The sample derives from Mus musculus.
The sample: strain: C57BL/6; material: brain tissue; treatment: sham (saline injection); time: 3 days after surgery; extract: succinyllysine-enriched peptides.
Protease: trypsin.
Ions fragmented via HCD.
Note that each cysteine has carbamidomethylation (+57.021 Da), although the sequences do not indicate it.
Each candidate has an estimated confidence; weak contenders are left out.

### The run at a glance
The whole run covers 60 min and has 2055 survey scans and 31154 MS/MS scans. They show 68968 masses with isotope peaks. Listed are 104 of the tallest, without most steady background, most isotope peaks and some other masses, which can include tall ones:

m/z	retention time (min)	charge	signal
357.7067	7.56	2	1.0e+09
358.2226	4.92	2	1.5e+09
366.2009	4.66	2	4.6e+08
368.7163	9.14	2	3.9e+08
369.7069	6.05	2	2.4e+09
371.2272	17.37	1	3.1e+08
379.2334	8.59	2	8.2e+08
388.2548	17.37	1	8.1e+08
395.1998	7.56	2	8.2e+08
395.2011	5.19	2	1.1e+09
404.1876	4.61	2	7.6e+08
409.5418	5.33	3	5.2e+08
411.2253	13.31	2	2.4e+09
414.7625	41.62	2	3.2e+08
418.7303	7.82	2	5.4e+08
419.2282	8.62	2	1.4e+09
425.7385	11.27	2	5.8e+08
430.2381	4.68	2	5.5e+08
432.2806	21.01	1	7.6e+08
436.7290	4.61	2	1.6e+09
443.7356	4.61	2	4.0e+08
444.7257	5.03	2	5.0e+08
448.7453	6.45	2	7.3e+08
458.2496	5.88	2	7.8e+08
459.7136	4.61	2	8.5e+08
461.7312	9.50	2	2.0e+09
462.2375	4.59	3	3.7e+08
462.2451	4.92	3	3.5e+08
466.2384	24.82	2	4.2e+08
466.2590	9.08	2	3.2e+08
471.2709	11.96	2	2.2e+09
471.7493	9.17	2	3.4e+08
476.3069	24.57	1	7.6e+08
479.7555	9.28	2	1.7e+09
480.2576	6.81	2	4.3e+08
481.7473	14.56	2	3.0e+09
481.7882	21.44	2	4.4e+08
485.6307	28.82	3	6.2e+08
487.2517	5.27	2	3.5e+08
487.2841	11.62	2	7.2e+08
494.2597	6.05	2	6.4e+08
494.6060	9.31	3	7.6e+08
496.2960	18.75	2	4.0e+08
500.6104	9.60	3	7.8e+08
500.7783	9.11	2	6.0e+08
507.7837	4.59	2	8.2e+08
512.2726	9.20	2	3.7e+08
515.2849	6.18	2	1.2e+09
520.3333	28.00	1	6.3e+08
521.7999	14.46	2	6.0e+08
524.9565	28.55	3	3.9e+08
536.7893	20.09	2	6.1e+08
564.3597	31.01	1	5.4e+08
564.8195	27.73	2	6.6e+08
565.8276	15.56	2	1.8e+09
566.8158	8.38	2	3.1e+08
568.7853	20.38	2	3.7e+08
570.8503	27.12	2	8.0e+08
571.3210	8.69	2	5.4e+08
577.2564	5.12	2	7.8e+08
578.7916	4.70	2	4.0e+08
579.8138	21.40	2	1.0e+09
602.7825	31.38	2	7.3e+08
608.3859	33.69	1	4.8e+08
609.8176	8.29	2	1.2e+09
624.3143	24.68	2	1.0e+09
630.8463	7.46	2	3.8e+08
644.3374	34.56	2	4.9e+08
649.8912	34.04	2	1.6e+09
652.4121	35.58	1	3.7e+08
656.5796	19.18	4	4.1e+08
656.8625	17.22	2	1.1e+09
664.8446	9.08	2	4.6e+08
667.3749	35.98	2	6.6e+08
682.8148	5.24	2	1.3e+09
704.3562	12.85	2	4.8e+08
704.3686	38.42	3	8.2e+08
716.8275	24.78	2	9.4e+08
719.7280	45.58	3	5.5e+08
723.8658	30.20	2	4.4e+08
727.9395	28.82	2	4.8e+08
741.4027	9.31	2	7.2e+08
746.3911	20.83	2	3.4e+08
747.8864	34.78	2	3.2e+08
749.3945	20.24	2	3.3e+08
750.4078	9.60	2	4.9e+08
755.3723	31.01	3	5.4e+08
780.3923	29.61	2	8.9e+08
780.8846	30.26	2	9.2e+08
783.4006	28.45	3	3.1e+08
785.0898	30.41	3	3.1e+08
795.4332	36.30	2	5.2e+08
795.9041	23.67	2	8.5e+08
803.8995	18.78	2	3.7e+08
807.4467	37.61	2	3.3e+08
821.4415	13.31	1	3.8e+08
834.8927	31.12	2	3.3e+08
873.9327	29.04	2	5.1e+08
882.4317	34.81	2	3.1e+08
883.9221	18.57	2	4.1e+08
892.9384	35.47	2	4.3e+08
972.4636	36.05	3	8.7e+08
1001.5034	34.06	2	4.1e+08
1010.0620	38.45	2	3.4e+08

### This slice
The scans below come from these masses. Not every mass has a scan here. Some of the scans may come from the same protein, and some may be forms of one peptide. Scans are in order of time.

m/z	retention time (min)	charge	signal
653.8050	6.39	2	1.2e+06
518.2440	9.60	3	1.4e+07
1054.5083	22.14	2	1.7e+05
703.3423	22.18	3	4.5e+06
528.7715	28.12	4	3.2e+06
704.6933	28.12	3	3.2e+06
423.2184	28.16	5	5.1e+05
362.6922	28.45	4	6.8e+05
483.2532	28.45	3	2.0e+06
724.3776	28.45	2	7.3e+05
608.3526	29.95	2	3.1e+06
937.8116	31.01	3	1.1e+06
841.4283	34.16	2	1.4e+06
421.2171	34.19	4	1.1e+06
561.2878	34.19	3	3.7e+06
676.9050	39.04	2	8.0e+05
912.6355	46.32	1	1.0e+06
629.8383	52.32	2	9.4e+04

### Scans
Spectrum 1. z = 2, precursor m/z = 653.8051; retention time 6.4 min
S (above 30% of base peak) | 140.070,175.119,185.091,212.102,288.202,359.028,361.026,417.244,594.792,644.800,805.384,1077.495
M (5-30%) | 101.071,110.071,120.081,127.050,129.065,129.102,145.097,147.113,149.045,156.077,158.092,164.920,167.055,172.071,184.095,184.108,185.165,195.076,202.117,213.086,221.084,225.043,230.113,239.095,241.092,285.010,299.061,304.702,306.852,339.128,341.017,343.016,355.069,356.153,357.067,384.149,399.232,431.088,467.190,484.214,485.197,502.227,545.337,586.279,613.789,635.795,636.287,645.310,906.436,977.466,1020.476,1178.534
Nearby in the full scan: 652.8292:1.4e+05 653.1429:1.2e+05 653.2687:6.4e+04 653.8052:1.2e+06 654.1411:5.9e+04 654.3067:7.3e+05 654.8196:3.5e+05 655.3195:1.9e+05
Fragment ions: [(101.071, "a1"), (158.092, "y1-NH3"), (172.071, "GN internal"), (175.119, "y1"), (202.117, "a2"), (212.102, "b2-H2O"), (213.086, "b2-NH3"), (230.113, "b2"), (288.202, "y2"), (384.149, "b4-NH3"), (399.232, "y3-H2O"), (417.244, "y3"), (484.214, "b5-H2O"), (485.197, "b5-NH3"), (502.227, "b5"), (644.800, "precursor-H2O++"), (805.384, "y5"), (906.436, "y6"), (1020.476, "y7"), (1077.495, "y8"), (1178.534, "y9")]
Shortlist:
  QTGNTCK(+100.02)ELR (confident, 99%)

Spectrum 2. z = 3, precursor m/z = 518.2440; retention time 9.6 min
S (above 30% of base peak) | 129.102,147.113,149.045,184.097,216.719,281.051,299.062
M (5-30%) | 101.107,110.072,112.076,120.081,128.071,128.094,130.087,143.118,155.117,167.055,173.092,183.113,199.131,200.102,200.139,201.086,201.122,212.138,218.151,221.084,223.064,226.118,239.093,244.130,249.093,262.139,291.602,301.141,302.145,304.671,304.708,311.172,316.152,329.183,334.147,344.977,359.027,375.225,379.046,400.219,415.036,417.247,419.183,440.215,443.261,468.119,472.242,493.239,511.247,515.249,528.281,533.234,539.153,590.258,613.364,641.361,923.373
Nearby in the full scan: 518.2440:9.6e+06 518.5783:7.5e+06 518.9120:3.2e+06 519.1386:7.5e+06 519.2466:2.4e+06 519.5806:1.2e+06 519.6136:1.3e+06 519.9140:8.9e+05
Fragment ions: none
Shortlist: unassigned

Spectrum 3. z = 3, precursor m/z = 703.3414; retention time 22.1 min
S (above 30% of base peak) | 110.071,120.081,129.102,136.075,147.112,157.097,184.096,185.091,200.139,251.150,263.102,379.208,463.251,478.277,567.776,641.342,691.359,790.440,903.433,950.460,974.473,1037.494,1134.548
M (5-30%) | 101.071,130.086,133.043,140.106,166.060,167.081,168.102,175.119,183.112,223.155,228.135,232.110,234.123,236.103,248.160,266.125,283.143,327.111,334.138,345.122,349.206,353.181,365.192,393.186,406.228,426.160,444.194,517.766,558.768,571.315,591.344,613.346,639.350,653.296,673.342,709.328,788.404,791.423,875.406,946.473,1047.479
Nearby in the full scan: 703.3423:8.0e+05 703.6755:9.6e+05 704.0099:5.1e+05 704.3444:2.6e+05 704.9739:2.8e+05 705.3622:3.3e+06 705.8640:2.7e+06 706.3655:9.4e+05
Fragment ions: [(101.071, "Q immonium"), (110.071, "H immonium"), (120.081, "F immonium"), (129.102, "y1-H2O"), (130.086, "y1-NH3"), (133.043, "C(cam) immonium"), (136.075, "Y immonium"), (147.112, "y1"), (157.097, "PS-CO internal"), (167.081, "PS-H2O internal"), (185.091, "PS internal"), (200.139, "QV-CO internal"), (223.155, "a2"), (228.135, "QV internal"), (248.160, "y2"), (251.150, "b2"), (263.102, "FD internal"), (266.125, "HQ internal"), (327.111, "PSC-H2O internal"), (334.138, "FDA internal"), (345.122, "PSC internal"), (349.206, "y3"), (365.192, "HQV internal"), (379.208, "b3"), (406.228, "y4"), (444.194, "PSCV internal"), (463.251, "y5"), (478.277, "b4"), (558.768, "y10-H2O++"), (567.776, "y10++"), (613.346, "a5"), (641.342, "b5"), (673.342, "y6-H2O"), (691.359, "y6"), (709.328, "b12++"), (788.404, "b6"), (790.440, "y7"), (903.433, "b7"), (946.473, "a8"), (950.460, "y8"), (974.473, "b8"), (1037.494, "y9"), (1134.548, "y10")]
Shortlist:
  LHQVYFDAPSCVK(+100.02)GGTTK (confident, 99%)

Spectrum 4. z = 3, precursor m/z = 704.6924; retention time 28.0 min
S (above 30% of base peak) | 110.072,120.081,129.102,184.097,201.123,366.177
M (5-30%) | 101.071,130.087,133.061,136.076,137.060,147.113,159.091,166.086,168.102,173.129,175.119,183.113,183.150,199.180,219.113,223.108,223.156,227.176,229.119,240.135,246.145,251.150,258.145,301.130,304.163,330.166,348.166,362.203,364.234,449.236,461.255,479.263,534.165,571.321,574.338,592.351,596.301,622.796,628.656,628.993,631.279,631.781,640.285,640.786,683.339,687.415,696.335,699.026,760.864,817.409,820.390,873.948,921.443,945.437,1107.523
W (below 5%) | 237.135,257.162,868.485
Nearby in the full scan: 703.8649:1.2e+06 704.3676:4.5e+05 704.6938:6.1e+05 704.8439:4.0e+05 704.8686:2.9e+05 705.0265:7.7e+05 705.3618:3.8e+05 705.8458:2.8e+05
Fragment ions: [(101.071, "Q immonium"), (110.072, "H immonium"), (120.081, "F immonium"), (129.102, "y1-H2O"), (130.087, "y1-NH3"), (136.076, "Y immonium"), (147.113, "y1"), (159.091, "W immonium"), (199.180, "LI-CO internal"), (201.123, "a2"), (223.156, "HL-CO internal"), (227.176, "LI internal"), (229.119, "b2"), (237.135, "VH internal"), (240.135, "b4++"), (251.150, "HL internal"), (257.162, "y2-H2O"), (258.145, "y2-NH3"), (301.130, "YH internal"), (348.166, "b3-H2O"), (362.203, "y3"), (364.234, "HLI internal"), (366.177, "b3"), (449.236, "y4"), (461.255, "b4-H2O"), (479.263, "b4"), (574.338, "b5-H2O"), (592.351, "b5"), (596.301, "y5"), (622.796, "y10++"), (628.656, "y15+++"), (628.993, "y15+++ iso1"), (683.339, "y6"), (687.415, "b6-H2O"), (699.026, "precursor-NH3+++"), (760.864, "y12++"), (817.409, "y13++"), (820.390, "y7"), (868.485, "b7"), (873.948, "y14++"), (921.443, "y8"), (1107.523, "y9")]
Shortlist:
  EVHLILYHWTHSFSSQK (confident, 99%)

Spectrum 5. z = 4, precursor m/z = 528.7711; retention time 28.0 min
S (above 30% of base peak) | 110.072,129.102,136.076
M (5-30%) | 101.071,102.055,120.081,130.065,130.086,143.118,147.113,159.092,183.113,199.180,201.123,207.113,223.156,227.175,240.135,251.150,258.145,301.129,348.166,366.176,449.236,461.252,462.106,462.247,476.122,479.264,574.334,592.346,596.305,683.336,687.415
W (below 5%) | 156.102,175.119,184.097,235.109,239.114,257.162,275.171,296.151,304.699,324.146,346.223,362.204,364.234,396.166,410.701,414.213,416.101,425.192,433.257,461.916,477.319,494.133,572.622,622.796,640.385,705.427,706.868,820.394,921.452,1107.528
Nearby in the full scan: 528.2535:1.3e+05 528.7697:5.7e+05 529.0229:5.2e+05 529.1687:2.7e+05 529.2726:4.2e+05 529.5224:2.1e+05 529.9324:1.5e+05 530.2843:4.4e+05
The same neutral mass as scan 4, in a different charge state and at about the same time. Shared peaks include that scan's y3, y4, y5, y6, y7, y8, y9 and y10++.
Fragment ions: [(101.071, "Q immonium"), (102.055, "a1"), (110.072, "H immonium"), (120.081, "F immonium"), (129.102, "y1-H2O"), (130.086, "y1-NH3"), (136.076, "Y immonium"), (147.113, "y1"), (159.092, "W immonium"), (199.180, "LI-CO internal"), (201.123, "a2"), (207.113, "SF-CO internal"), (223.156, "HL-CO internal"), (227.175, "LI internal"), (235.109, "SF internal"), (239.114, "TH internal"), (240.135, "b4++"), (251.150, "HL internal"), (257.162, "y2-H2O"), (258.145, "y2-NH3"), (275.171, "y2"), (296.151, "HW-CO internal"), (301.129, "YH internal"), (324.146, "HW internal"), (348.166, "b3-H2O"), (362.204, "y3"), (364.234, "HLI internal"), (366.176, "b3"), (410.701, "y7++"), (414.213, "LYH internal"), (425.192, "HWT internal"), (449.236, "y4"), (461.252, "b4-H2O"), (477.319, "HLIL internal"), (479.264, "b4"), (574.334, "b5-H2O"), (592.346, "b5"), (596.305, "y5"), (622.796, "y10++"), (683.336, "y6"), (687.415, "b6-H2O"), (705.427, "b6"), (820.394, "y7"), (921.452, "y8"), (1107.528, "y9")]
Shortlist:
  EVHLILYHWTHSFSSQK (confident, 99%)

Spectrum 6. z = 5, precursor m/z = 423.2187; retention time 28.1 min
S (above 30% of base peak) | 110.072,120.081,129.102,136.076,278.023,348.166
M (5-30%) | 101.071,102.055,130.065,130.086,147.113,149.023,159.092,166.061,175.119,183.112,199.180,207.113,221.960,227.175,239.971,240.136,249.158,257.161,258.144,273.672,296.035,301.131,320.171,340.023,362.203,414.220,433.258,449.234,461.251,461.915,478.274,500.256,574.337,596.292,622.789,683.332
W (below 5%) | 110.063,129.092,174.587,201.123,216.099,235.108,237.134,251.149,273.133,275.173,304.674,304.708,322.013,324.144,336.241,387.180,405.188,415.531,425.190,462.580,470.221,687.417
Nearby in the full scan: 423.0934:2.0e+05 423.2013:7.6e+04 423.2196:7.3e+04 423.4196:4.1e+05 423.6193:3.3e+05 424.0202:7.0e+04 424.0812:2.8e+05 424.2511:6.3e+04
Same neutral mass as scan 4, at another charge and at about the same time. Shared peaks include that scan's b4++, y1, y3, y4, y5, y6 and y10++.
Fragment ions: [(101.071, "Q immonium"), (102.055, "a1"), (110.072, "H immonium"), (120.081, "F immonium"), (129.102, "y1-H2O"), (130.086, "y1-NH3"), (136.076, "Y immonium"), (147.113, "y1"), (159.092, "W immonium"), (174.587, "b3-H2O++"), (199.180, "LI-CO internal"), (201.123, "a2"), (207.113, "SF-CO internal"), (216.099, "SQ internal"), (227.175, "LI internal"), (235.108, "SF internal"), (237.134, "VH internal"), (240.136, "b4++"), (251.149, "HL internal"), (257.161, "y2-H2O"), (258.144, "y2-NH3"), (273.133, "YH-CO internal"), (275.173, "y2"), (301.131, "YH internal"), (324.144, "HW internal"), (348.166, "b3-H2O"), (362.203, "y3"), (415.531, "y10+++"), (425.190, "HWT internal"), (449.234, "y4"), (461.251, "b4-H2O"), (574.337, "b5-H2O"), (596.292, "y5"), (622.789, "y10++"), (683.332, "y6"), (687.417, "b6-H2O")]
Shortlist:
  EVHLILYHWTHSFSSQK (confident, 99%)

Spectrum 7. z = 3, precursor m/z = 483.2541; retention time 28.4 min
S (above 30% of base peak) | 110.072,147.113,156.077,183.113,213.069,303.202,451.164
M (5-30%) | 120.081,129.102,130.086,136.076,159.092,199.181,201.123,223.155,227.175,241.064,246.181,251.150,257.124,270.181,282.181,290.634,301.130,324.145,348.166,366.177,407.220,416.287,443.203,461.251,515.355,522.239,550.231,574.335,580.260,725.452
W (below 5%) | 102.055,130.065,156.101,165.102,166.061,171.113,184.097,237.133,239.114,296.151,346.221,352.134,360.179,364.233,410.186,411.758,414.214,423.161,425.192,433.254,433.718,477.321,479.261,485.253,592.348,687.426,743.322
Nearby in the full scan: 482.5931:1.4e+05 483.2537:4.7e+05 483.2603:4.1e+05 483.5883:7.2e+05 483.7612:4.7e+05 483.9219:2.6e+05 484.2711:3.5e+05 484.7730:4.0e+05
Compared with scan 5, this peptide measures about 664.31 Da lighter. Recurring here: that scan's b3, b4 and b5. Shifted by that mass, divided by the ion's charge: scan 5's y7 to 156.077 (y1 here), y9 to 443.203 (y3 here), y10++ to 290.634 (y4++ here).
Fragment ions: [(102.055, "a1"), (110.072, "H immonium"), (136.076, "Y immonium"), (156.077, "y1"), (159.092, "W immonium"), (201.123, "a2"), (239.114, "y2-H2O"), (257.124, "y2"), (290.634, "y4++"), (348.166, "b3-H2O"), (364.233, "HLI internal"), (366.177, "b3"), (414.214, "LYH internal"), (425.192, "y3-H2O"), (443.203, "y3"), (461.251, "b4-H2O"), (477.321, "HLIL internal"), (479.261, "b4"), (485.253, "y7++"), (574.335, "b5-H2O"), (580.260, "y4"), (592.348, "b5"), (743.322, "y5")]
Shortlist:
  EVHLILYHWTH (confident, 99%)

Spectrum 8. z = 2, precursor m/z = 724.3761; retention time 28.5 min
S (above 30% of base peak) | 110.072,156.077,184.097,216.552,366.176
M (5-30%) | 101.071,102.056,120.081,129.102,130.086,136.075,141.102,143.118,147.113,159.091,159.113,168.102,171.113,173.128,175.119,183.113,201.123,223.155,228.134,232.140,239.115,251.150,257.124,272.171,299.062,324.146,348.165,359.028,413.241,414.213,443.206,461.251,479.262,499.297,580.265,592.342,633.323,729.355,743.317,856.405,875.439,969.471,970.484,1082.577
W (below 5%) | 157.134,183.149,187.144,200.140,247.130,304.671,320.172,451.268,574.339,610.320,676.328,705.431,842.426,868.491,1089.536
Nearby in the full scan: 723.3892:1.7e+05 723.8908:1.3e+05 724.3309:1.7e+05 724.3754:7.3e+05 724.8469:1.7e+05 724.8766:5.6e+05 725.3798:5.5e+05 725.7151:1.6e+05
Same neutral mass as scan 7, in a different charge state and at about the same time. Shared peaks include scan 7's b3, b4, b5, y1, y2, y3, y4 and y5.
Fragment ions: [(102.056, "a1"), (110.072, "H immonium"), (136.075, "Y immonium"), (156.077, "y1"), (159.091, "W immonium"), (201.123, "a2"), (223.155, "HL-CO internal"), (239.115, "y2-H2O"), (251.150, "HL internal"), (257.124, "y2"), (324.146, "HW internal"), (348.165, "b3-H2O"), (366.176, "b3"), (414.213, "LYH internal"), (443.206, "y3"), (451.268, "a4"), (461.251, "b4-H2O"), (479.262, "b4"), (574.339, "b5-H2O"), (580.265, "y4"), (592.342, "b5"), (610.320, "y9++"), (705.431, "b6"), (743.317, "y5"), (856.405, "y6"), (868.491, "b7"), (1082.577, "y8")]
Shortlist:
  EVHLILYHWTH (confident, 99%)

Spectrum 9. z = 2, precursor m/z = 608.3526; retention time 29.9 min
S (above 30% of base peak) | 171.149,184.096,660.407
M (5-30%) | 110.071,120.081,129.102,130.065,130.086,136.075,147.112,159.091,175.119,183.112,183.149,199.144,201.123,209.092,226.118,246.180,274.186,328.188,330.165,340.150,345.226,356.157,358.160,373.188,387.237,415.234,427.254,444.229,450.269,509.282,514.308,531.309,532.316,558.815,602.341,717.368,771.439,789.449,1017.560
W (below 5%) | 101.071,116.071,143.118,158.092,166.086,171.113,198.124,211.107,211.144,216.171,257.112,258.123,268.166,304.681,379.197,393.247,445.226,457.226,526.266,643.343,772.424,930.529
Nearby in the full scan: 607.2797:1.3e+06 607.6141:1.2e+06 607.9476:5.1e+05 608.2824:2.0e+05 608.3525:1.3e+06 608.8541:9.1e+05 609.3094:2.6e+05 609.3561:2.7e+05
Fragment ions: [(120.081, "F immonium"), (129.102, "y1-H2O"), (130.086, "y1-NH3"), (143.118, "LG-CO internal"), (147.112, "y1"), (171.113, "LG internal"), (171.149, "a2"), (183.149, "PL-CO internal"), (199.144, "b2"), (211.144, "PL internal"), (246.180, "y2"), (268.166, "PLG internal"), (328.188, "VK(+100.02) internal"), (330.165, "K(+100.02)E-CO internal"), (340.150, "K(+100.02)E-H2O internal"), (358.160, "K(+100.02)E internal"), (393.247, "y3"), (415.234, "PLGF internal"), (427.254, "b3"), (450.269, "y4"), (457.226, "VK(+100.02)E internal"), (509.282, "y8++"), (558.815, "y9++"), (660.407, "y6"), (771.439, "y7-H2O"), (772.424, "y7-NH3"), (789.449, "y7"), (1017.560, "y8")]
Shortlist:
  VVK(+100.02)EPLGFVK (confident, 99%)

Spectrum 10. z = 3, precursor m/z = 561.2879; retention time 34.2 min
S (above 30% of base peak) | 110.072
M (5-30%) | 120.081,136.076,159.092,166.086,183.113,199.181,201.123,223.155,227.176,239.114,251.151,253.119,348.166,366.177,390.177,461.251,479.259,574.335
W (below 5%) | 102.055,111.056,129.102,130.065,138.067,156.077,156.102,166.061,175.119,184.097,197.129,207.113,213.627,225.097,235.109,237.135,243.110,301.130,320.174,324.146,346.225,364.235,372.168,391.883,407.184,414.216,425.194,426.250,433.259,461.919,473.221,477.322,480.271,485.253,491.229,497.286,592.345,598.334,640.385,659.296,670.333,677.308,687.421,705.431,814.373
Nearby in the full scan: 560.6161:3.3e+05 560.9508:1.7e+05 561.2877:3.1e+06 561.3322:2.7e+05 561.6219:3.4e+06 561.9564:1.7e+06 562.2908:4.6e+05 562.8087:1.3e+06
Against scan 7, the neutral mass is about 234.10 Da heavier. Recurring here: that scan's b3, b4 and b5. Shifted by that mass: scan 7's y1 to 390.177 (y3 here), y2 to 491.229 (y4 here), y3 to 677.308 (y5 here), y4 to 814.373 (y6 here).
Fragment ions: [(102.055, "a1"), (110.072, "H immonium"), (120.081, "F immonium"), (136.076, "Y immonium"), (159.092, "W immonium"), (166.086, "y1"), (199.181, "LI-CO internal"), (201.123, "a2"), (223.155, "HL-CO internal"), (225.097, "HS internal"), (227.176, "LI internal"), (235.109, "y2-H2O"), (237.135, "VH internal"), (239.114, "TH internal"), (251.151, "HL internal"), (253.119, "y2"), (301.130, "YH internal"), (324.146, "HW internal"), (348.166, "b3-H2O"), (364.235, "HLI internal"), (366.177, "b3"), (372.168, "y3-H2O"), (390.177, "y3"), (407.184, "HWT-H2O internal"), (414.216, "LYH internal"), (425.194, "HWT internal"), (461.251, "b4-H2O"), (473.221, "y4-H2O"), (477.322, "HLIL internal"), (479.259, "b4"), (485.253, "y11+++"), (491.229, "y4"), (574.335, "b5-H2O"), (592.345, "b5"), (659.296, "y5-H2O"), (677.308, "y5"), (687.421, "b6-H2O"), (705.431, "b6"), (814.373, "y6")]
Shortlist:
  EVHLILYHWTHSF (confident, 99%)

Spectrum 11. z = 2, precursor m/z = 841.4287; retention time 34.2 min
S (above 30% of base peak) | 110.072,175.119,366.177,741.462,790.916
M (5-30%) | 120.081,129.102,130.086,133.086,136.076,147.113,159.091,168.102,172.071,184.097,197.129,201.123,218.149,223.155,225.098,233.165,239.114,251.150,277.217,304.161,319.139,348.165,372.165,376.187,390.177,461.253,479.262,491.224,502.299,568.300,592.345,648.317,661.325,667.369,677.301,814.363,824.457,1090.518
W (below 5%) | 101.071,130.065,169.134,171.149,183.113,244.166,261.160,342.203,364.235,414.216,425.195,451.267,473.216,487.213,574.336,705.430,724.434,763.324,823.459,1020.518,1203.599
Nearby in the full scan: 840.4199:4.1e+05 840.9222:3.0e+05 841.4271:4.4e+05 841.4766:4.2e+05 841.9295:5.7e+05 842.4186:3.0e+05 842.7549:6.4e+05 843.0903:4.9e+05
The same neutral mass as scan 10, at another charge and at about the same time. Recurring here: scan 10's b3, b4, b5, b6, y3, y4, y5 and y6.
Fragment ions: [(110.072, "H immonium"), (120.081, "F immonium"), (136.076, "Y immonium"), (159.091, "W immonium"), (201.123, "a2"), (348.165, "b3-H2O"), (364.235, "HLI internal"), (366.177, "b3"), (372.165, "y3-H2O"), (390.177, "y3"), (414.216, "LYH internal"), (425.195, "HWT internal"), (451.267, "a4"), (461.253, "b4-H2O"), (473.216, "y4-H2O"), (479.262, "b4"), (491.224, "y4"), (574.336, "b5-H2O"), (592.345, "b5"), (677.301, "y5"), (705.430, "b6"), (814.363, "y6"), (1090.518, "y8"), (1203.599, "y9")]
Shortlist:
  EVHLILYHWTHSF (confident, 99%)

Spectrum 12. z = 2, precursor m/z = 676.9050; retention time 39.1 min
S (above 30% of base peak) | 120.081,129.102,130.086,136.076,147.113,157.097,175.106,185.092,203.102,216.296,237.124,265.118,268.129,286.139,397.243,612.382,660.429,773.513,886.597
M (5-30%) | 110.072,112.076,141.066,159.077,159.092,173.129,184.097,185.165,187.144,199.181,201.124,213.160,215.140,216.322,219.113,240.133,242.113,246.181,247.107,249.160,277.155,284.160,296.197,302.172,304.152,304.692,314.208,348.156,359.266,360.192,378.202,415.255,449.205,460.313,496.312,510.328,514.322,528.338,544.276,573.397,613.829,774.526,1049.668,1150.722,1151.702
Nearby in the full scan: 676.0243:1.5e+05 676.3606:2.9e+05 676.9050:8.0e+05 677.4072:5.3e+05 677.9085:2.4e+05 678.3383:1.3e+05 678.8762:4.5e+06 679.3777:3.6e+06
Fragment ions: [(129.102, "y1-H2O"), (130.086, "y1-NH3"), (136.076, "Y immonium"), (147.113, "y1"), (173.129, "IS-CO internal"), (175.106, "a2"), (185.092, "b2-H2O"), (185.165, "LV-CO internal"), (187.144, "LT-CO internal"), (201.124, "IS internal"), (203.102, "b2"), (213.160, "LV internal"), (215.140, "LT internal"), (237.124, "TY-CO internal"), (246.181, "y2"), (247.107, "TY-H2O internal"), (249.160, "YL-CO internal"), (265.118, "TY internal"), (277.155, "YL internal"), (284.160, "SLT-H2O internal"), (286.139, "b3-H2O"), (296.197, "LIS-H2O internal"), (302.172, "SLT internal"), (304.152, "b3"), (314.208, "LIS internal"), (359.266, "y3"), (360.192, "TYL-H2O internal"), (378.202, "TYL internal"), (415.255, "ISLT internal"), (449.205, "b4-H2O"), (460.313, "y4"), (573.397, "y5"), (660.429, "y6"), (773.513, "y7"), (886.597, "y8"), (1049.668, "y9")]
Shortlist:
  TTTYLISLTLVK (confident, 99%)

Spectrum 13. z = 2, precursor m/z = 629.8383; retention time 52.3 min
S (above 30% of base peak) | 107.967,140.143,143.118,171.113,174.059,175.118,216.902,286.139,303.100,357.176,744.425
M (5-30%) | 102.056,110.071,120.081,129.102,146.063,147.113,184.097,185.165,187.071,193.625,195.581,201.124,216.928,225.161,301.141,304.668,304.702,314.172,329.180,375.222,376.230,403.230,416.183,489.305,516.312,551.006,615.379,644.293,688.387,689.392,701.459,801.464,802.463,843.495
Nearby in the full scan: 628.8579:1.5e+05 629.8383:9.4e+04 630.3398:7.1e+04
Fragment ions: [(102.056, "E immonium"), (146.063, "a1"), (174.059, "b1"), (175.118, "y1"), (303.100, "b2"), (403.230, "y2"), (416.183, "b3"), (516.312, "y3"), (615.379, "y4"), (644.293, "b5"), (744.425, "y5"), (843.495, "y6")]
Shortlist:
  (+42.01)-MELVEVLK(+100.02)R (confident, 99%)

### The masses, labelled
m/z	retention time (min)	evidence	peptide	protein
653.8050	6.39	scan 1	QTGNTCK(+100.02)ELR	Syp
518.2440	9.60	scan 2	unassigned	-
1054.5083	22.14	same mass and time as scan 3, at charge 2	LHQVYFDAPSCVK(+100.02)GGTTK	Syp
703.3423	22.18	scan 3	LHQVYFDAPSCVK(+100.02)GGTTK	Syp
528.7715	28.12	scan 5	EVHLILYHWTHSFSSQK	Gdap1
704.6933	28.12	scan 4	EVHLILYHWTHSFSSQK	Gdap1
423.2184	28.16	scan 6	EVHLILYHWTHSFSSQK	Gdap1
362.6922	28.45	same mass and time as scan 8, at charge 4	EVHLILYHWTH	Gdap1
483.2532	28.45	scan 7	EVHLILYHWTH	Gdap1
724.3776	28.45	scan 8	EVHLILYHWTH	Gdap1
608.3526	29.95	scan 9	VVK(+100.02)EPLGFVK	Syp
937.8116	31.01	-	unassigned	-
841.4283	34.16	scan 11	EVHLILYHWTHSF	Gdap1
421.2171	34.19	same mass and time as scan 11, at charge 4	EVHLILYHWTHSF	Gdap1
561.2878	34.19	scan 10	EVHLILYHWTHSF	Gdap1
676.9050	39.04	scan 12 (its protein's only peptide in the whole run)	TTTYLISLTLVK	Agap2 (rests on one peptide)
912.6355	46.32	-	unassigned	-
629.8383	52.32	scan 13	(+42.01)-MELVEVLK(+100.02)R	Ndufa12

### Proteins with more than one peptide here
- Scans 1, 3 and 9: 3 peptides of Synaptophysin (Syp, Q62277). These scans cover residues 21-30, 77-94 and 186-195 of its 314 residues.
- Scans 4, 5, 6, 7, 8, 10 and 11: 3 peptides of Ganglioside-induced differentiation-associated protein 1 (Gdap1, O88741). These scans cover residues 23-39 of its 358 residues.